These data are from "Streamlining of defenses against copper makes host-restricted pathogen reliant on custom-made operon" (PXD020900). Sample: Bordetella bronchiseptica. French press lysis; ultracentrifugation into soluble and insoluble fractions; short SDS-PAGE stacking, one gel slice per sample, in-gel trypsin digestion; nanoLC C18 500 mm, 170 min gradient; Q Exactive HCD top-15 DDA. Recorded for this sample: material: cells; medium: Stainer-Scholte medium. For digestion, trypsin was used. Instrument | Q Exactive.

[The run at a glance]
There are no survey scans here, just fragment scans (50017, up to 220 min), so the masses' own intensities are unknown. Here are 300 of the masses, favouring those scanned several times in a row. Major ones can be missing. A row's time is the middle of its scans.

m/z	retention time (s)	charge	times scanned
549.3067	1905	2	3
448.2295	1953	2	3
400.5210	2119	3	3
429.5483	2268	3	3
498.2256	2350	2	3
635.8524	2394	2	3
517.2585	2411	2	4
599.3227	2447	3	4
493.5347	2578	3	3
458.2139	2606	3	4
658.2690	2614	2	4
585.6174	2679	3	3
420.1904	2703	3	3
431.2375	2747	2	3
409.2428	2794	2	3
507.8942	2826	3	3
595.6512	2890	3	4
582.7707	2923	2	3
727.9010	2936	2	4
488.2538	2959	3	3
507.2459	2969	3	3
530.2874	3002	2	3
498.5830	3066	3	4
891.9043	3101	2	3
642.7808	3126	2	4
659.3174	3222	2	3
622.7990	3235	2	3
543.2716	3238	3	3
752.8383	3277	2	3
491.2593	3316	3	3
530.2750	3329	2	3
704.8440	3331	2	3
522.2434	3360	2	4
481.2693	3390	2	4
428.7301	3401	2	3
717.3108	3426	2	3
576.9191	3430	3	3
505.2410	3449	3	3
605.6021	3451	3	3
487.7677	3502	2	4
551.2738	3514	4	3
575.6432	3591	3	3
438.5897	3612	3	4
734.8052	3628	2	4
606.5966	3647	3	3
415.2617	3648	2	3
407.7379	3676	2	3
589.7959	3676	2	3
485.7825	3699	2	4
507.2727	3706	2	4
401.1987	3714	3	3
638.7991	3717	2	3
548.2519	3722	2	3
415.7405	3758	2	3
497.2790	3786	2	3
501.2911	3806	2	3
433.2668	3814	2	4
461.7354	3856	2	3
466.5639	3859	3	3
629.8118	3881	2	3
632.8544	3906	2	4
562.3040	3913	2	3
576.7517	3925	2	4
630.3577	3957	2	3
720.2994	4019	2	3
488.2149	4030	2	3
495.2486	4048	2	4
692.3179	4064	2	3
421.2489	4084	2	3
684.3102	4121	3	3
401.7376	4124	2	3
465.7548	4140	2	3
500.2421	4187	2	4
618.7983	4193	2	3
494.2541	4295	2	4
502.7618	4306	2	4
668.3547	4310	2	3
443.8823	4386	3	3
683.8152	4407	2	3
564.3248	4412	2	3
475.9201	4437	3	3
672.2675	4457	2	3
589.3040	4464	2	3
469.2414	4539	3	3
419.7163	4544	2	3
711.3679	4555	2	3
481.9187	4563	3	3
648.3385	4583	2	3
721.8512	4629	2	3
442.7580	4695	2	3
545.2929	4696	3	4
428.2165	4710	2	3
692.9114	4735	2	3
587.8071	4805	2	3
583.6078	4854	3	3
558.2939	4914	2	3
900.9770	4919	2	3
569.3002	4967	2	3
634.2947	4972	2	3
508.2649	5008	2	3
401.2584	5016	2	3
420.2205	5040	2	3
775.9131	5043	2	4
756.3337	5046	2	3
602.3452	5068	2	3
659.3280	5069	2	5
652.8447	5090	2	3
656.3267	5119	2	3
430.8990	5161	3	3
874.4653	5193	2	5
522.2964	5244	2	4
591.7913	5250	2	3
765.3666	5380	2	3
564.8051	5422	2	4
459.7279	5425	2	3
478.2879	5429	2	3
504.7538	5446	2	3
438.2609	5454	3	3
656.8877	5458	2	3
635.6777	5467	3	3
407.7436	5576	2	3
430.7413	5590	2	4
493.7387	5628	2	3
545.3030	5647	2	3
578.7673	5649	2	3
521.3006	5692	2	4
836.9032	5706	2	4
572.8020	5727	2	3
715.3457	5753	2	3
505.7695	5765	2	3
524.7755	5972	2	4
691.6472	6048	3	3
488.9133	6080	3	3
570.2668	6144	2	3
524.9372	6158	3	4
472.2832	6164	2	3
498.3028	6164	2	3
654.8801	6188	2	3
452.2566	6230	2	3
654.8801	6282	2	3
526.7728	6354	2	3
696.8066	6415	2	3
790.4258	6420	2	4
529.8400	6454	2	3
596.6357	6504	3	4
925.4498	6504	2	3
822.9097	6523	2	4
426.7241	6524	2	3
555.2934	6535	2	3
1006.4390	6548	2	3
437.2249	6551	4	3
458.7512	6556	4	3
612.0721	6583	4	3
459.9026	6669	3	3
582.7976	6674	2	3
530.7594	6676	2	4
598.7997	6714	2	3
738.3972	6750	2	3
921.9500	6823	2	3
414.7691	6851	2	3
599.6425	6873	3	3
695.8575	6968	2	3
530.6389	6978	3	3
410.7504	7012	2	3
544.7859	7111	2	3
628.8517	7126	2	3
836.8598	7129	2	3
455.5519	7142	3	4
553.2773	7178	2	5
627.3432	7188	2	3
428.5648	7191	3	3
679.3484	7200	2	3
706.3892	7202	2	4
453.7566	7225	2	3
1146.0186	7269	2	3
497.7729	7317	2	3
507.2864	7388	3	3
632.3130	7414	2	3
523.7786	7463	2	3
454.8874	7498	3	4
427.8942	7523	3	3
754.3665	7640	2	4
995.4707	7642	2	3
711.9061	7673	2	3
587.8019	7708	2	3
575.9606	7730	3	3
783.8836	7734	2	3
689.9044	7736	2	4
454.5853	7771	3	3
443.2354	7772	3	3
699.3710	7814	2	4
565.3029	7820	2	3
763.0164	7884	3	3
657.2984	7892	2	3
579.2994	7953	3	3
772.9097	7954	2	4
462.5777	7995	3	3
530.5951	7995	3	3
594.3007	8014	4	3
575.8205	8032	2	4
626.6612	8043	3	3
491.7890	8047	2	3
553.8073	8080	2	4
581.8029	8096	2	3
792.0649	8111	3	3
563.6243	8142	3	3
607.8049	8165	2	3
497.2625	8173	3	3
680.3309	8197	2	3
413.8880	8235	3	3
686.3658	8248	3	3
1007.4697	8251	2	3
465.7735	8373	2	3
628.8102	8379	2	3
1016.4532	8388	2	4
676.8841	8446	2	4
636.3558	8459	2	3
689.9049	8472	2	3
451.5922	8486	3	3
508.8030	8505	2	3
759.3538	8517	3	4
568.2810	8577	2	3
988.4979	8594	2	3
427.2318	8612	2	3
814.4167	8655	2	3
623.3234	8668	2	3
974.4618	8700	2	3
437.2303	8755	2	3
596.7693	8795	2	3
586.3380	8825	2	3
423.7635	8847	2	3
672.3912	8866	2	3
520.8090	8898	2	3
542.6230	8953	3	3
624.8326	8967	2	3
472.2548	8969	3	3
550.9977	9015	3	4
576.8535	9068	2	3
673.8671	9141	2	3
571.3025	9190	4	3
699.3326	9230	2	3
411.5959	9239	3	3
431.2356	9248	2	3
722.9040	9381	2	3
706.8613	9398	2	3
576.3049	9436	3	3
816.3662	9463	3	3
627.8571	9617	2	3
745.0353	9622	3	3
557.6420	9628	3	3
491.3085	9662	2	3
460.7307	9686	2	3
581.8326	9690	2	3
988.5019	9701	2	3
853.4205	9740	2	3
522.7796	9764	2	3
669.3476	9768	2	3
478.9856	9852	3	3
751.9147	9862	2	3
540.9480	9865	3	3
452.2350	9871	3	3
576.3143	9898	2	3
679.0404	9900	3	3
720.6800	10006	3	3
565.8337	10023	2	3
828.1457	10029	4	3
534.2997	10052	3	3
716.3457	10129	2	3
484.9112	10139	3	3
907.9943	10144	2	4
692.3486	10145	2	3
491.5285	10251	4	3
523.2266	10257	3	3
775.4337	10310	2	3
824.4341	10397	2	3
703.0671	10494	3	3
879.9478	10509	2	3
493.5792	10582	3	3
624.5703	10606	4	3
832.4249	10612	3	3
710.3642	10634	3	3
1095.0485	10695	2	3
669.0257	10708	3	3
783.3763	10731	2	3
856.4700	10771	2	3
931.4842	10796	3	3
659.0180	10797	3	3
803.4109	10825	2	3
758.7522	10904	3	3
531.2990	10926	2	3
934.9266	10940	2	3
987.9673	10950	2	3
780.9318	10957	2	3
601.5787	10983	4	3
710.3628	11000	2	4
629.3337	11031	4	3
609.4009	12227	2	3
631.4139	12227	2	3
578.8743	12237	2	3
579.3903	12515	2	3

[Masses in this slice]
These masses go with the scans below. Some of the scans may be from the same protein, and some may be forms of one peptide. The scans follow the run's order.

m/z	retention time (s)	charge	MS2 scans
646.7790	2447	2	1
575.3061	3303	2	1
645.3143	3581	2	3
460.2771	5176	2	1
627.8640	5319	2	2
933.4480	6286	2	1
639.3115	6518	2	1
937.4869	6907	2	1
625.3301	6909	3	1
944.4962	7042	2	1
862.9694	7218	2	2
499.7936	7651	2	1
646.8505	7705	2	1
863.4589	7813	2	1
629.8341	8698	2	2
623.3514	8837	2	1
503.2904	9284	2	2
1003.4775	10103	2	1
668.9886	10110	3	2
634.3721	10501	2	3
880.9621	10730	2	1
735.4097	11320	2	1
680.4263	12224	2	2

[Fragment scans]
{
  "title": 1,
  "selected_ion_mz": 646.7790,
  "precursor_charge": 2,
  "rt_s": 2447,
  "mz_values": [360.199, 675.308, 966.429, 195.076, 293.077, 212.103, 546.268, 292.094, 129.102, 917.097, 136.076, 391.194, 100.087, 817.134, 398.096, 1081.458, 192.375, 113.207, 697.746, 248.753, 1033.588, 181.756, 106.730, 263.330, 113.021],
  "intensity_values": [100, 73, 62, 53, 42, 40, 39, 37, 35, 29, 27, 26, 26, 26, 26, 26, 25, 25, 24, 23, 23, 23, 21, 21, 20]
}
Top hit: NPDYQEADGQR
Reliability: 99%
From: Arginine biosynthesis bifunctional protein ArgJ (argJ, Q7WF54)
Annotation:
m/z 136.08: imm Y
m/z 195.08: b2-NH3
m/z 212.10: b2
m/z 360.20: y3
m/z 546.27: y5
m/z 675.31: y6
m/z 966.43: y8
m/z 1081.46: y9

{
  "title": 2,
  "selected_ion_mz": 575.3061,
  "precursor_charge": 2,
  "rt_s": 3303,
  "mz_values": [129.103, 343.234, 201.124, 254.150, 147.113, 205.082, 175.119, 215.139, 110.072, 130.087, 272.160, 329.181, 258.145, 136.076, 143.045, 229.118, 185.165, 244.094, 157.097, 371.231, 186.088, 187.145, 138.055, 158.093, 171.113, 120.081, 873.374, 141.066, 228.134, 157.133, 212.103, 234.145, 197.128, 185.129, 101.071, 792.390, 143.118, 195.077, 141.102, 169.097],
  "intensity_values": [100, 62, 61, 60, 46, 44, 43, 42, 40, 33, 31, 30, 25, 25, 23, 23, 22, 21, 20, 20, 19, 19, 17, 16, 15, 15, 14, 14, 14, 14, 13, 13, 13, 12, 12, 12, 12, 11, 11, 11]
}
Top hit: unknown

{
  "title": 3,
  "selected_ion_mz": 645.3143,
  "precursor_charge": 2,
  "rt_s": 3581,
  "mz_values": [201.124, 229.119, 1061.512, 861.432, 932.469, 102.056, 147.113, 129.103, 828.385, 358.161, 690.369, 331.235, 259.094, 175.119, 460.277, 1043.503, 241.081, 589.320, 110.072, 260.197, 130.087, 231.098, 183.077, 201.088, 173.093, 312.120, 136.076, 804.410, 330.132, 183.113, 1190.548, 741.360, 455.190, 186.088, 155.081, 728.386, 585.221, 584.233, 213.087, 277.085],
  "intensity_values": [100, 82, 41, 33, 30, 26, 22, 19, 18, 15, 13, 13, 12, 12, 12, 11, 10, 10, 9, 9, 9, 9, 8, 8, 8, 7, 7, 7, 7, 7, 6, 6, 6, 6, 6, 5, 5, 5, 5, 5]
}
Top hit: VEEAGNTEEALK
Reliability: 99%
From: Arginine biosynthesis bifunctional protein ArgJ (argJ, Q7WF54)
Annotation:
m/z 102.06: imm E
m/z 129.10: y1-H2O
m/z 130.09: y1-NH3
m/z 147.11: y1
m/z 173.09: internal EA-CO
m/z 183.08: internal EA-H2O
m/z 201.09: internal EA
m/z 201.12: a2
m/z 213.09: internal TE-H2O
m/z 229.12: b2
m/z 231.10: internal TE
m/z 241.08: internal EE-H2O
m/z 259.09: internal EE
m/z 260.20: y2
m/z 312.12: internal EEA-H2O
m/z 330.13: internal EEA
m/z 331.24: y3
m/z 358.16: b3
m/z 460.28: y4
m/z 589.32: y5
m/z 690.37: y6
m/z 804.41: y7
m/z 861.43: y8
m/z 932.47: y9
m/z 1043.50: y10-H2O
m/z 1061.51: y10
m/z 1190.55: y11

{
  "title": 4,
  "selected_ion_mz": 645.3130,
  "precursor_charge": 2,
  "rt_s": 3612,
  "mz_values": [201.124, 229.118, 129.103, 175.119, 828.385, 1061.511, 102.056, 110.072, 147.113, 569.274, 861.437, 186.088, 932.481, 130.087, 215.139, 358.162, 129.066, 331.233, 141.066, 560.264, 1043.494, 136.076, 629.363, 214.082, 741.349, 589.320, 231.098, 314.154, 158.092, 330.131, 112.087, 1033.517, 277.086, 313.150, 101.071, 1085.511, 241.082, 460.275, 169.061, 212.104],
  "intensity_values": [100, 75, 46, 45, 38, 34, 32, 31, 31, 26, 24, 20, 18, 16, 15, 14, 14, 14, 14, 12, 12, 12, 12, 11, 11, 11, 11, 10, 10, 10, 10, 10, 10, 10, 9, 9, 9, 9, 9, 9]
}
Same precursor as scan 3. Shared peaks include scan 3's b2, b3, y1, y3, y4, y5, y8 and y10.
Top hit: VEEAGNTEEALK
Reliability: 99%
From: Arginine biosynthesis bifunctional protein ArgJ (argJ, Q7WF54)
Annotation:
m/z 101.07: internal AG-CO
m/z 102.06: imm E
m/z 129.07: internal AG
m/z 129.10: y1-H2O
m/z 130.09: y1-NH3
m/z 147.11: y1
m/z 201.12: a2
m/z 229.12: b2
m/z 231.10: internal TE
m/z 330.13: internal EEA
m/z 331.23: y3
m/z 358.16: b3
m/z 460.28: y4
m/z 589.32: y5
m/z 861.44: y8
m/z 1043.49: y10-H2O
m/z 1061.51: y10

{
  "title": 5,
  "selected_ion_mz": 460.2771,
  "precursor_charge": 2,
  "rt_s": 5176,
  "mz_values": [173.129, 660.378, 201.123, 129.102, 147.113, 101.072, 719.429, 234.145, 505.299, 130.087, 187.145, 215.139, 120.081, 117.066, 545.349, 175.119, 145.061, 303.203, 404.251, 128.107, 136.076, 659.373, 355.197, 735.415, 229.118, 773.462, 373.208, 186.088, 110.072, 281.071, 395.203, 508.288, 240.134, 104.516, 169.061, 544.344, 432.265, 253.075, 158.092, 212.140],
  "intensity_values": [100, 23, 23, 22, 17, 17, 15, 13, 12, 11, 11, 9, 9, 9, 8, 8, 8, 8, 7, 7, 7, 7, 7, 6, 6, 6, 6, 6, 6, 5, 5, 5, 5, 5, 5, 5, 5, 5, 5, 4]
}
Top hit: TVTITGISK
Reliability: 99%
From: Arginine biosynthesis bifunctional protein ArgJ (argJ, Q7WF54)
Annotation:
m/z 129.10: y1-H2O
m/z 130.09: y1-NH3
m/z 147.11: y1
m/z 173.13: a2
m/z 187.15: internal TI-CO
m/z 201.12: b2
m/z 215.14: internal TI
m/z 234.15: y2
m/z 373.21: internal TITG
m/z 404.25: y4
m/z 505.30: y5
m/z 719.43: y7

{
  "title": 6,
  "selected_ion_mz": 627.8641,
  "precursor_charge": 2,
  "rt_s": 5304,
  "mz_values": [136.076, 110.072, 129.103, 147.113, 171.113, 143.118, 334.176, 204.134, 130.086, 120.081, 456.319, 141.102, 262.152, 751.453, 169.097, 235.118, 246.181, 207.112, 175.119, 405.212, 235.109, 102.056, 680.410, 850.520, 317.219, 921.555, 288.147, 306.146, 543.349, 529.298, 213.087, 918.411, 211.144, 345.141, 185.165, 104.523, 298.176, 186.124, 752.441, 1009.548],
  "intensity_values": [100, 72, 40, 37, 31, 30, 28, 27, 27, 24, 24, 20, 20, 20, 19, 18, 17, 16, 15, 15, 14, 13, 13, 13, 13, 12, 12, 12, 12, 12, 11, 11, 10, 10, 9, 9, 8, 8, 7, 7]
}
Top hit: VAYAVAHSPLVK
Reliability: 99%
From: Arginine biosynthesis bifunctional protein ArgJ (argJ, Q7WF54)
Annotation:
m/z 110.07: imm H
m/z 129.10: y1-H2O
m/z 130.09: y1-NH3
m/z 136.08: imm Y
m/z 143.12: a2
m/z 147.11: y1
m/z 171.11: b2
m/z 207.11: internal AY-CO
m/z 211.14: internal PL
m/z 235.11: internal AY
m/z 246.18: y2
m/z 298.18: internal SPL
m/z 306.15: internal AYA
m/z 334.18: b3
m/z 405.21: b4
m/z 456.32: y4
m/z 543.35: y5
m/z 680.41: y6
m/z 751.45: y7
m/z 850.52: y8
m/z 921.56: y9
m/z 1009.55: b10

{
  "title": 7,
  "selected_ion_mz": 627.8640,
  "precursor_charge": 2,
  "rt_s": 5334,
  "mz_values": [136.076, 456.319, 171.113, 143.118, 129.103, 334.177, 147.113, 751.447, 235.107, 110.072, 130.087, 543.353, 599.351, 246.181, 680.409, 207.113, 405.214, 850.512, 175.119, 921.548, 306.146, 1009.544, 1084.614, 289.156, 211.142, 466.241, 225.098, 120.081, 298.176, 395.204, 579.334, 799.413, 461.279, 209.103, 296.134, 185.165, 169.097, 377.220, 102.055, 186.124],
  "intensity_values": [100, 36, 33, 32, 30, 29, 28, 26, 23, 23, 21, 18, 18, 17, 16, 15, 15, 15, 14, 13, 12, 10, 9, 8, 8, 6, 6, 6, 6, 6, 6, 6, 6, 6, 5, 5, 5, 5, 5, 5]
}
Same precursor as scan 6. Recurring here: scan 6's y1, y2, y4, y5, y6, y7, y8 and y9.
Top hit: VAYAVAHSPLVK
Reliability: 99%
From: Arginine biosynthesis bifunctional protein ArgJ (argJ, Q7WF54)
Annotation:
m/z 110.07: imm H
m/z 129.10: y1-H2O
m/z 130.09: y1-NH3
m/z 136.08: imm Y
m/z 143.12: a2
m/z 147.11: y1
m/z 171.11: b2
m/z 207.11: internal AY-CO
m/z 209.10: internal AH
m/z 211.14: internal PL
m/z 225.10: internal HS
m/z 235.11: internal AY
m/z 246.18: y2
m/z 296.13: internal AHS
m/z 298.18: internal SPL
m/z 306.15: internal AYA
m/z 334.18: b3
m/z 377.22: a4
m/z 395.20: internal VAHS
m/z 405.21: b4
m/z 456.32: y4
m/z 461.28: y9²⁺
m/z 543.35: y5
m/z 680.41: y6
m/z 751.45: y7
m/z 799.41: b8
m/z 850.51: y8
m/z 921.55: y9
m/z 1009.54: b10
m/z 1084.61: y10

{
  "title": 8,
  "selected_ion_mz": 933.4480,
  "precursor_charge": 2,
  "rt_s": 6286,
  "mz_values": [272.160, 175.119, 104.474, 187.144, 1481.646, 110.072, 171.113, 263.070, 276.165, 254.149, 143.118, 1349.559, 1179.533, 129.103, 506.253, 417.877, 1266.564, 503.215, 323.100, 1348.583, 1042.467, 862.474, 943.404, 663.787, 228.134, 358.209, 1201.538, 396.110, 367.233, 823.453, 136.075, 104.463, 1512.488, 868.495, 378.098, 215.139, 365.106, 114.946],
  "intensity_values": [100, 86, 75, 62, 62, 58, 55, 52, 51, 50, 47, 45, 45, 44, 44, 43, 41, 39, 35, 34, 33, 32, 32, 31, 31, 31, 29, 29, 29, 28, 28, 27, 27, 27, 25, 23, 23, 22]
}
Top hit: unknown

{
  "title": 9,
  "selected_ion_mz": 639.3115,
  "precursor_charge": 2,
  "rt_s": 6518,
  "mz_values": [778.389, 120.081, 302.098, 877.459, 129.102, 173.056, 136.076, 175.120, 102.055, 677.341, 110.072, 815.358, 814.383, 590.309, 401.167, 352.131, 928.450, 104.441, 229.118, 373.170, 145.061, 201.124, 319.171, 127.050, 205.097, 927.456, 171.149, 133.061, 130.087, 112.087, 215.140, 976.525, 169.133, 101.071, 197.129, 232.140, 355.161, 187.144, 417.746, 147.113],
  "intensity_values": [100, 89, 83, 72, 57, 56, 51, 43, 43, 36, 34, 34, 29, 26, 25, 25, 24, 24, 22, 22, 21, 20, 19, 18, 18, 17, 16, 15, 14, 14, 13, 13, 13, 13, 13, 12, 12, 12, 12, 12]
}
Top hit: GDEVVTSGGMLGR
Reliability: 99%
From: Sec translocon accessory complex subunit YajC (BB1361, A0A0H3LJF5)
Annotation:
m/z 102.06: imm E
m/z 112.09: imm R-NH3
m/z 145.06: a2
m/z 173.06: b2
m/z 175.12: y1
m/z 201.12: internal VT
m/z 229.12: internal EV
m/z 232.14: y2
m/z 302.10: b3
m/z 373.17: a4
m/z 401.17: b4
m/z 590.31: y6
m/z 677.34: y7
m/z 778.39: y8
m/z 877.46: y9
m/z 976.53: y10

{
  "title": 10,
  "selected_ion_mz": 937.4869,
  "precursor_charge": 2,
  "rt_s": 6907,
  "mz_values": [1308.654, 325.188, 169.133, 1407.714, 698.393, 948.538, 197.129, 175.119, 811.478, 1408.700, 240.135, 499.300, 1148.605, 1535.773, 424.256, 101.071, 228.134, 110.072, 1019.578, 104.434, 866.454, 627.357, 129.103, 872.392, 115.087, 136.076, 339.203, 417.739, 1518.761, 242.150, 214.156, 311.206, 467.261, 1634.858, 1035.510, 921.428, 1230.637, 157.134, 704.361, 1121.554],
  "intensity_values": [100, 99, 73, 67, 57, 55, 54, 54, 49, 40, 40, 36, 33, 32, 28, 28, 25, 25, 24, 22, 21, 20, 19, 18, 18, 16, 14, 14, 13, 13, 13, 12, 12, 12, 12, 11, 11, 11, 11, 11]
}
Top hit: AAPVQVC[Carbamidomethyl]EAHLAQGGPIR
Reliability: 99%
From: Arginine biosynthesis bifunctional protein ArgJ (argJ, Q7WF54)
Annotation:
m/z 101.07: imm Q
m/z 110.07: imm H
m/z 115.09: a2
m/z 169.13: internal PV-CO
m/z 175.12: y1
m/z 197.13: internal PV
m/z 228.13: internal VQ
m/z 240.14: b3
m/z 311.21: a4
m/z 325.19: internal PVQ
m/z 339.20: b4
m/z 424.26: internal PVQV
m/z 467.26: b5
m/z 499.30: y5
m/z 627.36: y6
m/z 698.39: y7
m/z 704.36: y13²⁺
m/z 811.48: y8
m/z 866.45: y16²⁺
m/z 948.54: y9
m/z 1019.58: y10
m/z 1148.61: y11
m/z 1308.65: y12
m/z 1407.71: y13
m/z 1518.76: y14-NH3
m/z 1535.77: y14
m/z 1634.86: y15

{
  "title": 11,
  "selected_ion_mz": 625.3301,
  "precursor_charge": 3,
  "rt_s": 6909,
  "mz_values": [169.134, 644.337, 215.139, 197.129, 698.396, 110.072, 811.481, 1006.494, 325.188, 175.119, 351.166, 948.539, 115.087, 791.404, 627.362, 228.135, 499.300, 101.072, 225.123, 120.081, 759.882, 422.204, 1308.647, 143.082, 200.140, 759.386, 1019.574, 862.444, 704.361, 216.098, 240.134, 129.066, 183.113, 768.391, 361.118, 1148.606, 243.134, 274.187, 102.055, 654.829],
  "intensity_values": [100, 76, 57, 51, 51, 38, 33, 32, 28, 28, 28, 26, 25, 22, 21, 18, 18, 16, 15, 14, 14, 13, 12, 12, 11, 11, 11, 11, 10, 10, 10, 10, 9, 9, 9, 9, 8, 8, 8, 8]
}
The same neutral mass as scan 10, in a different charge state and at about the same time. Shared peaks include scan 10's y5, y6, y7, y8, y9, y10, y12 and y13²⁺.
Top hit: AAPVQVC[Carbamidomethyl]EAHLAQGGPIR
Reliability: 99%
From: Arginine biosynthesis bifunctional protein ArgJ (argJ, Q7WF54)
Annotation:
m/z 101.07: imm Q
m/z 102.06: imm E
m/z 110.07: imm H
m/z 115.09: a2
m/z 143.08: b2
m/z 175.12: y1
m/z 240.13: b3
m/z 325.19: internal PVQ
m/z 361.12: internal C[Carbamidomethyl]EA
m/z 499.30: y5
m/z 627.36: y6
m/z 654.83: y12²⁺
m/z 698.40: y7
m/z 704.36: y13²⁺
m/z 759.39: y14-H2O²⁺
m/z 759.88: y14-NH3²⁺
m/z 768.39: y14²⁺
m/z 811.48: y8
m/z 948.54: y9
m/z 1019.57: y10
m/z 1308.65: y12

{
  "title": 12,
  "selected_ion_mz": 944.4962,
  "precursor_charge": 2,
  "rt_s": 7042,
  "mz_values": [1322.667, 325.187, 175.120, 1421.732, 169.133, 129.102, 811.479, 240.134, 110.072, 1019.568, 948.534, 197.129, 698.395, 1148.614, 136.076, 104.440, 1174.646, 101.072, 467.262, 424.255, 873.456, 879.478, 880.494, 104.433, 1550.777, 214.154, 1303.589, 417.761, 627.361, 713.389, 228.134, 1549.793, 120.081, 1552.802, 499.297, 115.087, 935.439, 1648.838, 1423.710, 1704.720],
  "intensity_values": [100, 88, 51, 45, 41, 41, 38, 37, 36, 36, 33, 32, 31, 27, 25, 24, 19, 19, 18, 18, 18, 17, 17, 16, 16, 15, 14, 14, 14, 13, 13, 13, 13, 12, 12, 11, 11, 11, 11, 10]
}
Compared with scan 11, this peptide measures about 14.01 Da heavier. Recurring here: that scan's b3, y1, y5, y6, y7, y8, y9 and y10. Shifted by that mass: scan 11's y12 to 1322.67.
Top hit: AAPVQVC[Propionamide]EAHLAQGGPIR
Reliability: 90%
From: Arginine biosynthesis bifunctional protein ArgJ (argJ, Q7WF54)
Annotation:
m/z 101.07: imm Q
m/z 110.07: imm H
m/z 115.09: a2
m/z 169.13: internal PV-CO
m/z 175.12: y1
m/z 197.13: internal PV
m/z 228.13: internal VQ
m/z 240.13: b3
m/z 325.19: internal PVQ
m/z 424.26: internal PVQV
m/z 467.26: b5
m/z 499.30: y5
m/z 627.36: y6
m/z 698.40: y7
m/z 811.48: y8
m/z 873.46: y16²⁺
m/z 948.53: y9
m/z 1019.57: y10
m/z 1148.61: y11
m/z 1322.67: y12
m/z 1421.73: y13
m/z 1549.79: y14
m/z 1648.84: y15

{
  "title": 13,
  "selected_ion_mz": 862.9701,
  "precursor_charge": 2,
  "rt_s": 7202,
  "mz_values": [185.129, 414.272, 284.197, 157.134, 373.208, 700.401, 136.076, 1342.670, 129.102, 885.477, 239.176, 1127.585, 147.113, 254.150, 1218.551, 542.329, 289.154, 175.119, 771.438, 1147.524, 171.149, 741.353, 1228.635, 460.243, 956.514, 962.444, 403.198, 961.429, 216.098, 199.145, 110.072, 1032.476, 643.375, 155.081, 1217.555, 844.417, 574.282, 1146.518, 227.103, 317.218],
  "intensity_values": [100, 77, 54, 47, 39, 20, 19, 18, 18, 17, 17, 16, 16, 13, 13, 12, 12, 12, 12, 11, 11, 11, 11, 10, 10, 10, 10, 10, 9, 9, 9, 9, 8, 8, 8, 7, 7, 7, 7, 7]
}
Top hit: ALVVNTGNANAGTGAPGLK
Reliability: 99%
From: Arginine biosynthesis bifunctional protein ArgJ (argJ, Q7WF54)
Annotation:
m/z 129.10: y1-H2O
m/z 147.11: y1
m/z 155.08: internal PG
m/z 157.13: a2
m/z 171.15: internal VV-CO
m/z 185.13: b2
m/z 199.15: internal VV
m/z 216.10: internal NT
m/z 284.20: b3
m/z 317.22: y3
m/z 414.27: y4
m/z 542.33: y6
m/z 643.38: y7
m/z 700.40: y8
m/z 771.44: y9
m/z 885.48: y10
m/z 956.51: y11
m/z 1127.59: y13
m/z 1228.64: y14
m/z 1342.67: y15

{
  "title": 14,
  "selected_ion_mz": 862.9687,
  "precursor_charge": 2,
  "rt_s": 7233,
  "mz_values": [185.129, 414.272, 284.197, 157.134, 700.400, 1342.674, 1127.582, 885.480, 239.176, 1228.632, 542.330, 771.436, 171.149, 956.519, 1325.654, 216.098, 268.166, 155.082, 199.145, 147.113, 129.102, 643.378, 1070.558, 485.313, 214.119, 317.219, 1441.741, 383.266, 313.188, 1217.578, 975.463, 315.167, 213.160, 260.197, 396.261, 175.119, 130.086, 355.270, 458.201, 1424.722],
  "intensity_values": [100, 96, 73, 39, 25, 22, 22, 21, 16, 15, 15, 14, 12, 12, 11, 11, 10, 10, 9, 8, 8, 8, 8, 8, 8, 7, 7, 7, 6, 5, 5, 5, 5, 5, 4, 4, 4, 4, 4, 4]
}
Same precursor as scan 13. The peaks in common include that scan's y7, y8, y9, y10, y11, y13, y14 and y15.
Top hit: ALVVNTGNANAGTGAPGLK
Reliability: 99%
From: Arginine biosynthesis bifunctional protein ArgJ (argJ, Q7WF54)
Annotation:
m/z 129.10: y1-H2O
m/z 130.09: y1-NH3
m/z 147.11: y1
m/z 155.08: internal PG
m/z 157.13: a2
m/z 171.15: internal VV-CO
m/z 185.13: b2
m/z 199.15: internal VV
m/z 213.16: internal LV
m/z 214.12: internal VN
m/z 216.10: internal NT
m/z 260.20: y2
m/z 268.17: internal PGL
m/z 284.20: b3
m/z 313.19: internal VVN
m/z 315.17: internal VNT
m/z 317.22: y3
m/z 355.27: a4
m/z 383.27: b4
m/z 396.26: y4-H2O
m/z 414.27: y4
m/z 485.31: y5
m/z 542.33: y6
m/z 643.38: y7
m/z 700.40: y8
m/z 771.44: y9
m/z 885.48: y10
m/z 956.52: y11
m/z 1070.56: y12
m/z 1127.58: y13
m/z 1228.63: y14
m/z 1325.65: y15-NH3
m/z 1342.67: y15
m/z 1424.72: y16-NH3
m/z 1441.74: y16

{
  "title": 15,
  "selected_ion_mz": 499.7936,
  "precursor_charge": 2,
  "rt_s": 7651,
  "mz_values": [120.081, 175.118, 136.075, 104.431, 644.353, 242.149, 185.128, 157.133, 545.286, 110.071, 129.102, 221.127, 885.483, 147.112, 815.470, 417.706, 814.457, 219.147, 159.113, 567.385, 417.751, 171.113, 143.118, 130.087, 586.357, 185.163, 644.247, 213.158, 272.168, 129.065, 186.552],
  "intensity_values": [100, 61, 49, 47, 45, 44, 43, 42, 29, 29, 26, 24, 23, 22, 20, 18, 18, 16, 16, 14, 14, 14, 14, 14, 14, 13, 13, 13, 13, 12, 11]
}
Top hit: IAGLVAPAMR
Reliability: 99%
From: Shikimate/quinate 5-dehydrogenase (L490_1965, A0ABR4RCC4)
Annotation:
m/z 157.13: a2
m/z 175.12: y1
m/z 185.13: b2
m/z 242.15: b3
m/z 545.29: y5
m/z 644.35: y6
m/z 814.46: y8

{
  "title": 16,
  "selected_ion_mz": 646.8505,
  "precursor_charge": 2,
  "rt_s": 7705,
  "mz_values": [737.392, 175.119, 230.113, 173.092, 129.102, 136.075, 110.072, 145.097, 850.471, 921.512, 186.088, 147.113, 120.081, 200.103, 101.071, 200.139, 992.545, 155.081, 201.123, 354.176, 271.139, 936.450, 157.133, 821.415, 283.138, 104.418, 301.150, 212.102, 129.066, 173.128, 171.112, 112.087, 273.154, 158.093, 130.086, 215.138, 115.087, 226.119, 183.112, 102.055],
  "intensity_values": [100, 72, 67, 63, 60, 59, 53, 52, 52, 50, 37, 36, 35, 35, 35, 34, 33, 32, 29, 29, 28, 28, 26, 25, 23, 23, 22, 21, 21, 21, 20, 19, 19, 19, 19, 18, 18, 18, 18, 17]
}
Top hit: TAGAAALGASYLAR
Reliability: 99%
From: Shikimate/quinate 5-dehydrogenase (L490_1965, A0ABR4RCC4)
Annotation:
m/z 101.07: internal AG-CO
m/z 112.09: imm R-NH3
m/z 129.07: internal AG
m/z 136.08: imm Y
m/z 145.10: a2
m/z 155.08: b2-H2O
m/z 158.09: y1-NH3
m/z 171.11: internal LG
m/z 173.09: b2
m/z 175.12: y1
m/z 200.10: internal AGA
m/z 212.10: b3-H2O
m/z 230.11: b3
m/z 271.14: internal AGAA
m/z 273.15: a4
m/z 283.14: b4-H2O
m/z 301.15: b4
m/z 354.18: b5-H2O
m/z 737.39: y7
m/z 850.47: y8
m/z 921.51: y9
m/z 992.55: y10

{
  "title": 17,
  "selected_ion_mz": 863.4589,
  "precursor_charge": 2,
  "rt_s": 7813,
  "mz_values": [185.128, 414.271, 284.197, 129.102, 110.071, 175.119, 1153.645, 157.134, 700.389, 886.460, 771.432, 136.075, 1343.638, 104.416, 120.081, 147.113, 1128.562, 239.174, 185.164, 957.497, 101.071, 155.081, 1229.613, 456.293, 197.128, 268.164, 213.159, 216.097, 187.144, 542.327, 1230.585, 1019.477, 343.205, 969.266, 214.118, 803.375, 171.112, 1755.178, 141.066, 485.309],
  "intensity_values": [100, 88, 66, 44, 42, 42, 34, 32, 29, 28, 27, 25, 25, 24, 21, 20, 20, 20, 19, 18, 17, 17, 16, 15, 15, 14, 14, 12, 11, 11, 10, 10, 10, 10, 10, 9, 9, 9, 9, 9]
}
Relative to scan 13, this peptide measures about 0.98 Da heavier. Recurring here: scan 13's b2, b3, y1, y4, y6, y8 and y9. Shifted by that mass: that scan's y10 to 886.46, y11 to 957.50, y13 to 1128.56, y14 to 1229.61, y15 to 1343.64.
Top hit: ALVVNTGNAN[Deamidated]AGTGAPGLK
Reliability: 99%
From: Arginine biosynthesis bifunctional protein ArgJ (argJ, Q7WF54)
Annotation:
m/z 129.10: y1-H2O
m/z 147.11: y1
m/z 155.08: internal PG
m/z 157.13: a2
m/z 171.11: internal GL
m/z 185.13: b2
m/z 185.16: internal LV-CO
m/z 213.16: internal LV
m/z 214.12: internal VN
m/z 216.10: internal NT
m/z 268.16: internal PGL
m/z 284.20: b3
m/z 414.27: y4
m/z 485.31: y5
m/z 542.33: y6
m/z 700.39: y8
m/z 771.43: y9
m/z 886.46: y10
m/z 957.50: y11
m/z 1128.56: y13
m/z 1229.61: y14
m/z 1343.64: y15

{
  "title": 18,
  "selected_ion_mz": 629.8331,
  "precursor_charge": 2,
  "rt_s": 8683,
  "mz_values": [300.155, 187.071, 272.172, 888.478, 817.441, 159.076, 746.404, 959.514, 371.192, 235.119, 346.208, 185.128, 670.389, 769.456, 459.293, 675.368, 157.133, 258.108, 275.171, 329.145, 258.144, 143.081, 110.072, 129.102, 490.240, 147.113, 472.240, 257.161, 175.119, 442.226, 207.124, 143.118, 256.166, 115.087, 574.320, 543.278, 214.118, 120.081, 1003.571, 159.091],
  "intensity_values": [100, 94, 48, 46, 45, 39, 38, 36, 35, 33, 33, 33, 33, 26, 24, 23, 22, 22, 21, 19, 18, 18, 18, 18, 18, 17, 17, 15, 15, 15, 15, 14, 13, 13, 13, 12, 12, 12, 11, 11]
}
Top hit: DALAAAATDLAQK
Reliability: 99%
From: Arginine biosynthesis bifunctional protein ArgJ (argJ, Q7WF54)
Annotation:
m/z 115.09: internal AA-CO
m/z 129.10: y1-H2O
m/z 143.08: internal AA
m/z 147.11: y1
m/z 157.13: internal AL-CO
m/z 159.08: a2
m/z 185.13: internal AL
m/z 187.07: b2
m/z 214.12: internal AAA
m/z 256.17: internal ALA
m/z 257.16: y2-H2O
m/z 258.14: y2-NH3
m/z 275.17: y2
m/z 300.16: b3
m/z 346.21: y3
m/z 371.19: b4
m/z 442.23: b5
m/z 459.29: y4
m/z 574.32: y5
m/z 675.37: y6
m/z 746.40: y7
m/z 817.44: y8
m/z 888.48: y9
m/z 959.51: y10

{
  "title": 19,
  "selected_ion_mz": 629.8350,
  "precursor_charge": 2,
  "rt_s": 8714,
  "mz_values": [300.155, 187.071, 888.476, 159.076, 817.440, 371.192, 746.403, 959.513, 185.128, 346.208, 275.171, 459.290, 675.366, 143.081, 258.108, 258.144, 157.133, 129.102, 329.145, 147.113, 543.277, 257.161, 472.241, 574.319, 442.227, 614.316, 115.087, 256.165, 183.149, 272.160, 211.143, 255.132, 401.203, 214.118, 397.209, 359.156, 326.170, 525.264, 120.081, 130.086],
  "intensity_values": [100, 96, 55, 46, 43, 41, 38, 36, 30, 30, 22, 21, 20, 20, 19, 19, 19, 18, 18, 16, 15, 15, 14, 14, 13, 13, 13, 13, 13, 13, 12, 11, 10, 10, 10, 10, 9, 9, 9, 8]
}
The same precursor as scan 18. Recurring here: scan 18's y3, y4, y5, y6, y7, y8, y9 and y10.
Top hit: DALAAAATDLAQK
Reliability: 99%
From: Arginine biosynthesis bifunctional protein ArgJ (argJ, Q7WF54)
Annotation:
m/z 115.09: internal AA-CO
m/z 129.10: y1-H2O
m/z 130.09: y1-NH3
m/z 143.08: internal AA
m/z 147.11: y1
m/z 157.13: internal AL-CO
m/z 159.08: a2
m/z 185.13: internal AL
m/z 187.07: b2
m/z 214.12: internal AAA
m/z 256.17: internal ALA
m/z 257.16: y2-H2O
m/z 258.14: y2-NH3
m/z 272.16: a3
m/z 275.17: y2
m/z 300.16: b3
m/z 346.21: y3
m/z 359.16: internal AATD
m/z 371.19: b4
m/z 401.20: internal ATDL
m/z 442.23: b5
m/z 459.29: y4
m/z 574.32: y5
m/z 675.37: y6
m/z 746.40: y7
m/z 817.44: y8
m/z 888.48: y9
m/z 959.51: y10

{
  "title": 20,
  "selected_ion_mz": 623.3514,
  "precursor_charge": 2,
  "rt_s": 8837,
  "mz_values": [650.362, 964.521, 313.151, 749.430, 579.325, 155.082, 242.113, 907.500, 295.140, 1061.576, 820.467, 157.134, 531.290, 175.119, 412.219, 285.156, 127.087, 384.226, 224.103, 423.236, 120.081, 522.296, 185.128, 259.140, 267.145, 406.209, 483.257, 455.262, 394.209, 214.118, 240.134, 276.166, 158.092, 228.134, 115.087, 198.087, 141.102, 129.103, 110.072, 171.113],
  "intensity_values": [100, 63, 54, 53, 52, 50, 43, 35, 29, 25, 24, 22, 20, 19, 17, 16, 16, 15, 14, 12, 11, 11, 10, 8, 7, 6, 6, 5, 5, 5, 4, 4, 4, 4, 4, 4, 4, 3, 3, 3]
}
Top hit: LAPGSAVAGVFTR
Reliability: 99%
From: Arginine biosynthesis bifunctional protein ArgJ (argJ, Q7WF54)
Annotation:
m/z 120.08: imm F
m/z 127.09: internal PG-CO
m/z 155.08: internal PG
m/z 157.13: a2
m/z 158.09: y1-NH3
m/z 171.11: internal AV
m/z 175.12: y1
m/z 185.13: b2
m/z 224.10: internal PGS-H2O
m/z 228.13: internal VAG
m/z 242.11: internal PGS
m/z 259.14: y2-NH3
m/z 276.17: y2
m/z 313.15: internal APGS
m/z 406.21: y3-NH3
m/z 412.22: internal PGSAV
m/z 423.24: y3
m/z 483.26: internal PGSAVA
m/z 531.29: y11²⁺
m/z 579.33: y5
m/z 650.36: y6
m/z 749.43: y7
m/z 820.47: y8
m/z 907.50: y9
m/z 964.52: y10
m/z 1061.58: y11

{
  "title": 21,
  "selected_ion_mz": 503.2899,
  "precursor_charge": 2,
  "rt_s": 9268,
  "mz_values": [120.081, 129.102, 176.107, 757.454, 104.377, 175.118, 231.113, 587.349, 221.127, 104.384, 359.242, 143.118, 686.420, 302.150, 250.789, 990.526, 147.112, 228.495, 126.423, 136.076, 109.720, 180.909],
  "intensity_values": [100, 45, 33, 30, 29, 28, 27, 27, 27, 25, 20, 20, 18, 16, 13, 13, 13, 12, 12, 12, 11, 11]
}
Top hit: FTAVIDALR
Reliability: 99%
From: Shikimate/quinate 5-dehydrogenase (L490_1965, A0ABR4RCC4)
Annotation:
m/z 120.08: imm F
m/z 175.12: y1
m/z 221.13: a2
m/z 231.11: b2-H2O
m/z 302.15: b3-H2O
m/z 359.24: y3
m/z 587.35: y5
m/z 686.42: y6
m/z 757.45: y7

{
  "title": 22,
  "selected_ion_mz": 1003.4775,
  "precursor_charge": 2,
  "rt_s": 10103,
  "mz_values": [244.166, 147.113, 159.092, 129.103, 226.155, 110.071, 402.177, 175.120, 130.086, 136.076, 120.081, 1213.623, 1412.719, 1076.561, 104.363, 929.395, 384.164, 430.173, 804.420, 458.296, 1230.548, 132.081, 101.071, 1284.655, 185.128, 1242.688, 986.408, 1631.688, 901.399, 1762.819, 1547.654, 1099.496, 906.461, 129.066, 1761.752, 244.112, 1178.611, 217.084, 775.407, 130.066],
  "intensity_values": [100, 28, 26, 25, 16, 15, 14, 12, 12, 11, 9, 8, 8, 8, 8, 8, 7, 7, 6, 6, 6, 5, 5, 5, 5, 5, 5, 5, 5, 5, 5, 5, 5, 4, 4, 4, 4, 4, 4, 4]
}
Top hit: ADGWYGAAHGIMTTDTLPK picked at isotope +1
Reliability: 99%
From: Arginine biosynthesis bifunctional protein ArgJ (argJ, Q7WF54)
Annotation:
m/z 101.07: internal GA-CO
m/z 110.07: imm H
m/z 129.07: internal GA
m/z 129.10: y1-H2O
m/z 130.09: y1-NH3
m/z 136.08: imm Y
m/z 147.11: y1
m/z 159.09: imm W
m/z 217.08: internal TD
m/z 226.16: y2-H2O
m/z 244.17: y2
m/z 402.18: a4
m/z 430.17: b4
m/z 458.30: y4
m/z 901.40: a9
m/z 906.46: y8
m/z 929.40: b9
m/z 986.41: b10
m/z 1076.56: y10
m/z 1099.50: b11
m/z 1213.62: y11
m/z 1230.55: b12
m/z 1284.66: y12
m/z 1412.72: y14
m/z 1547.65: b15

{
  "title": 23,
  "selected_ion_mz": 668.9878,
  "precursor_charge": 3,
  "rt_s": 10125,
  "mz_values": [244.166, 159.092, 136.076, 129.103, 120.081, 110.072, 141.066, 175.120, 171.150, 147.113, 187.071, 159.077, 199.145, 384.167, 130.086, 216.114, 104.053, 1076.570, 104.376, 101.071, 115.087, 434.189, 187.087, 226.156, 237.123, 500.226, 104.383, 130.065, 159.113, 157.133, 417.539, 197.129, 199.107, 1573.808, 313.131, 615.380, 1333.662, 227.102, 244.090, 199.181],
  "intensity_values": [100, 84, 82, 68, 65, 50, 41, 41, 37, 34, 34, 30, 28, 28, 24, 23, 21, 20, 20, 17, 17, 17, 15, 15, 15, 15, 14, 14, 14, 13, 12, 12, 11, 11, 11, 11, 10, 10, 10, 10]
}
Top hit: ADGWYGAAHGIMTTDTLPK
Reliability: 90%
From: Arginine biosynthesis bifunctional protein ArgJ (argJ, Q7WF54)
Annotation:
m/z 104.05: imm M
m/z 110.07: imm H
m/z 129.10: y1-H2O
m/z 130.09: y1-NH3
m/z 136.08: imm Y
m/z 147.11: y1
m/z 159.08: a2
m/z 159.09: imm W
m/z 187.07: b2
m/z 226.16: y2-H2O
m/z 244.09: b3
m/z 244.17: y2
m/z 1076.57: y10

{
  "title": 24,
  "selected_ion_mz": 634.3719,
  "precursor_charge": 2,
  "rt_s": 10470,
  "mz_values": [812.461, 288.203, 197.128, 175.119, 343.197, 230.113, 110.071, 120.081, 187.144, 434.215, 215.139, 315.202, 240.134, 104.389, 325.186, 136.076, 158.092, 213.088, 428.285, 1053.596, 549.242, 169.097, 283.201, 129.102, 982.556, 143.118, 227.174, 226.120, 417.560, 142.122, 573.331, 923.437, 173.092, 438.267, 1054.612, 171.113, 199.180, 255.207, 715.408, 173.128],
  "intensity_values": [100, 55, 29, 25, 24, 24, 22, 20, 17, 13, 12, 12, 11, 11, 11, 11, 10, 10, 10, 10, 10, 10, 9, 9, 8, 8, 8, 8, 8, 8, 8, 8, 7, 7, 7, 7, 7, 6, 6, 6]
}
Top hit: LTAGLPAAVADLR
Reliability: 99%
From: Arginine biosynthesis bifunctional protein ArgJ (argJ, Q7WF54)
Annotation:
m/z 143.12: internal GL-CO
m/z 158.09: y1-NH3
m/z 169.10: internal PA
m/z 171.11: internal GL
m/z 173.09: internal TA
m/z 175.12: y1
m/z 187.14: a2
m/z 197.13: b2-H2O
m/z 215.14: b2
m/z 230.11: internal TAG
m/z 240.13: internal PAA
m/z 288.20: y2
m/z 315.20: a4
m/z 325.19: b4-H2O
m/z 343.20: b4
m/z 438.27: b5-H2O
m/z 573.33: y5
m/z 715.41: y7
m/z 812.46: y8
m/z 982.56: y10
m/z 1053.60: y11

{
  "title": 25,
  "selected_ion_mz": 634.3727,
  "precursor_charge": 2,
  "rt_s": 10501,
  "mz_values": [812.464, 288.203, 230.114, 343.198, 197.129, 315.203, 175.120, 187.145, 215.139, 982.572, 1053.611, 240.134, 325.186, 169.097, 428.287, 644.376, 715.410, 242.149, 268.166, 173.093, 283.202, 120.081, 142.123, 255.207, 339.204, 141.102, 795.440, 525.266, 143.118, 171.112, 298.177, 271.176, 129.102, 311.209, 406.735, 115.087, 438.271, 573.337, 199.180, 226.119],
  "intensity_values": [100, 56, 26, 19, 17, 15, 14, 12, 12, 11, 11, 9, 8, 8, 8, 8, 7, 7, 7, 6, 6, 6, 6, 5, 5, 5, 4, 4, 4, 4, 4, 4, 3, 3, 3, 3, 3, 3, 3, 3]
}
Same precursor as scan 24. Recurring here: scan 24's b4, y1, y2, y5, y7, y8, y10 and y11.
Top hit: LTAGLPAAVADLR
Reliability: 99%
From: Arginine biosynthesis bifunctional protein ArgJ (argJ, Q7WF54)
Annotation:
m/z 141.10: internal PA-CO
m/z 143.12: internal GL-CO
m/z 169.10: internal PA
m/z 171.11: internal GL
m/z 173.09: internal TA
m/z 175.12: y1
m/z 187.15: a2
m/z 197.13: b2-H2O
m/z 215.14: b2
m/z 230.11: internal TAG
m/z 240.13: internal PAA
m/z 242.15: internal AGL
m/z 268.17: b3-H2O
m/z 271.18: y2-NH3
m/z 288.20: y2
m/z 315.20: a4
m/z 325.19: b4-H2O
m/z 339.20: internal AGLP
m/z 343.20: b4
m/z 406.74: y8²⁺
m/z 438.27: b5-H2O
m/z 525.27: internal PAAVAD
m/z 573.34: y5
m/z 644.38: y6
m/z 715.41: y7
m/z 795.44: y8-NH3
m/z 812.46: y8
m/z 982.57: y10
m/z 1053.61: y11

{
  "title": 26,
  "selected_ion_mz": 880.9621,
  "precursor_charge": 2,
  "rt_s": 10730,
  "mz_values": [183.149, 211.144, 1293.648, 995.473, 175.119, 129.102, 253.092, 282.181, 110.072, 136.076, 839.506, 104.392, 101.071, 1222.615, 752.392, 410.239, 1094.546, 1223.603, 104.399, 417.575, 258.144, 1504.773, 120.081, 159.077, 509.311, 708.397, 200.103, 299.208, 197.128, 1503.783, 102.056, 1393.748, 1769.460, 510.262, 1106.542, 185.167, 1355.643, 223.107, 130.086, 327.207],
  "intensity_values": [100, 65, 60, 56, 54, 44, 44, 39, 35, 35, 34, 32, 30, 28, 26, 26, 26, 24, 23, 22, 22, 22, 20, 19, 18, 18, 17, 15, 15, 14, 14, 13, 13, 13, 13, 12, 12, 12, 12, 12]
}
Top hit: TGVPLAQVDGDVVTAYR
Reliability: 99%
From: Shikimate/quinate 5-dehydrogenase (L490_1965, A0ABR4RCC4)
Annotation:
m/z 101.07: imm Q
m/z 136.08: imm Y
m/z 159.08: b2
m/z 175.12: y1
m/z 258.14: b3
m/z 282.18: internal PLA
m/z 410.24: internal PLAQ
m/z 510.26: y4
m/z 708.40: y6
m/z 752.39: y14²⁺
m/z 995.47: y9
m/z 1094.55: y10
m/z 1222.62: y11
m/z 1293.65: y12
m/z 1503.78: y14

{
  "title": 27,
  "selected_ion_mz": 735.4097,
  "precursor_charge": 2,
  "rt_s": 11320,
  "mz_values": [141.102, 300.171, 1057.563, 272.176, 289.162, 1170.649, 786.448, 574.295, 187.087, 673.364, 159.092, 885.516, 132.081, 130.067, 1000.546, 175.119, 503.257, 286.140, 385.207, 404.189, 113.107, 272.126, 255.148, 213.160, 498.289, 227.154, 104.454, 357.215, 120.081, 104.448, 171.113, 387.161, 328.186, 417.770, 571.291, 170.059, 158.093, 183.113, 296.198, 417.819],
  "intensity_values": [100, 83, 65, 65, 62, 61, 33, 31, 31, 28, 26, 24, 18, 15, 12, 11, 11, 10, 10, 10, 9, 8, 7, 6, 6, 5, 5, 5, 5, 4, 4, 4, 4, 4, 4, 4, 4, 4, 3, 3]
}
Top hit: LWLGDVLVAVDGGR
Reliability: 99%
From: Arginine biosynthesis bifunctional protein ArgJ (argJ, Q7WF54)
Annotation:
m/z 158.09: y1-NH3
m/z 159.09: imm W
m/z 171.11: internal LG
m/z 175.12: y1
m/z 213.16: internal VL
m/z 272.13: internal GDV
m/z 272.18: a2
m/z 286.14: internal LGD
m/z 289.16: y3
m/z 300.17: b2
m/z 328.19: internal DVL
m/z 385.21: internal LGDV
m/z 387.16: y4-NH3
m/z 404.19: y4
m/z 503.26: y5
m/z 574.30: y6
m/z 673.36: y7
m/z 786.45: y8
m/z 885.52: y9
m/z 1000.55: y10
m/z 1057.56: y11
m/z 1170.65: y12

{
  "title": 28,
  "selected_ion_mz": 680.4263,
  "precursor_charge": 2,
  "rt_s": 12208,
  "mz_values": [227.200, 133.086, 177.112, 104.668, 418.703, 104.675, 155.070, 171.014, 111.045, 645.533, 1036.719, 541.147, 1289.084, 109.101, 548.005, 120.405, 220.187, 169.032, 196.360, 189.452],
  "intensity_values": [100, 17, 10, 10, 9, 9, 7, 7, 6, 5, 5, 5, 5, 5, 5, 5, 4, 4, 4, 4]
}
Top hit: not identified

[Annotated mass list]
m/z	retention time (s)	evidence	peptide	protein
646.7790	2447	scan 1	NPDYQEADGQR	argJ
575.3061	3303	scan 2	unknown	-
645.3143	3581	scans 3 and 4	VEEAGNTEEALK	argJ
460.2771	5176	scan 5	TVTITGISK	argJ
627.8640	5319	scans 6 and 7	VAYAVAHSPLVK	argJ
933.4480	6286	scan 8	unknown	-
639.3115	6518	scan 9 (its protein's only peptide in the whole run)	GDEVVTSGGMLGR	Sec translocon accessory complex subunit YajC (A0A0H3LJF5) (rests on one peptide)
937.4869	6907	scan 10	AAPVQVC[Carbamidomethyl]EAHLAQGGPIR	argJ
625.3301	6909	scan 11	AAPVQVC[Carbamidomethyl]EAHLAQGGPIR	argJ
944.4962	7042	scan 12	AAPVQVC[Propionamide]EAHLAQGGPIR	argJ
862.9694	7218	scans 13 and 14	ALVVNTGNANAGTGAPGLK	argJ
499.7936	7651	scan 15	IAGLVAPAMR	Shikimate/quinate 5-dehydrogenase (A0ABR4RCC4)
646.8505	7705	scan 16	TAGAAALGASYLAR	Shikimate/quinate 5-dehydrogenase (A0ABR4RCC4)
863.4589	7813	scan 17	ALVVNTGNAN[Deamidated]AGTGAPGLK	argJ
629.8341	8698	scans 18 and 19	DALAAAATDLAQK	argJ
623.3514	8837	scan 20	LAPGSAVAGVFTR	argJ
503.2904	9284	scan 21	FTAVIDALR	Shikimate/quinate 5-dehydrogenase (A0ABR4RCC4)
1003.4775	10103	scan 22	ADGWYGAAHGIMTTDTLPK picked at isotope +1	argJ
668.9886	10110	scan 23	ADGWYGAAHGIMTTDTLPK	argJ
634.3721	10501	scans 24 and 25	LTAGLPAAVADLR	argJ
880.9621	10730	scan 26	TGVPLAQVDGDVVTAYR	Shikimate/quinate 5-dehydrogenase (A0ABR4RCC4)
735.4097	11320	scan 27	LWLGDVLVAVDGGR	argJ
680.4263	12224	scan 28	unknown	-

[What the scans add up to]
- Scans 1, 3, 4, 5, 6, 7, 10, 11, 12, 13, 14, 17, 18, 19, 20, 22, 23, 24, 25 and 27: 11 peptides of Arginine biosynthesis bifunctional protein ArgJ (argJ, Q7WF54). These scans cover residues 41-53, 58-94, 131-162, 174-182, 261-273, 289-312 and 344-368 of its 408 residues.
- Scans 15, 16, 21 and 26: 4 peptides of Shikimate/quinate 5-dehydrogenase (L490_1965, A0ABR4RCC4). These scans cover residues 15-23, 91-121 and 135-144 of its 316 residues.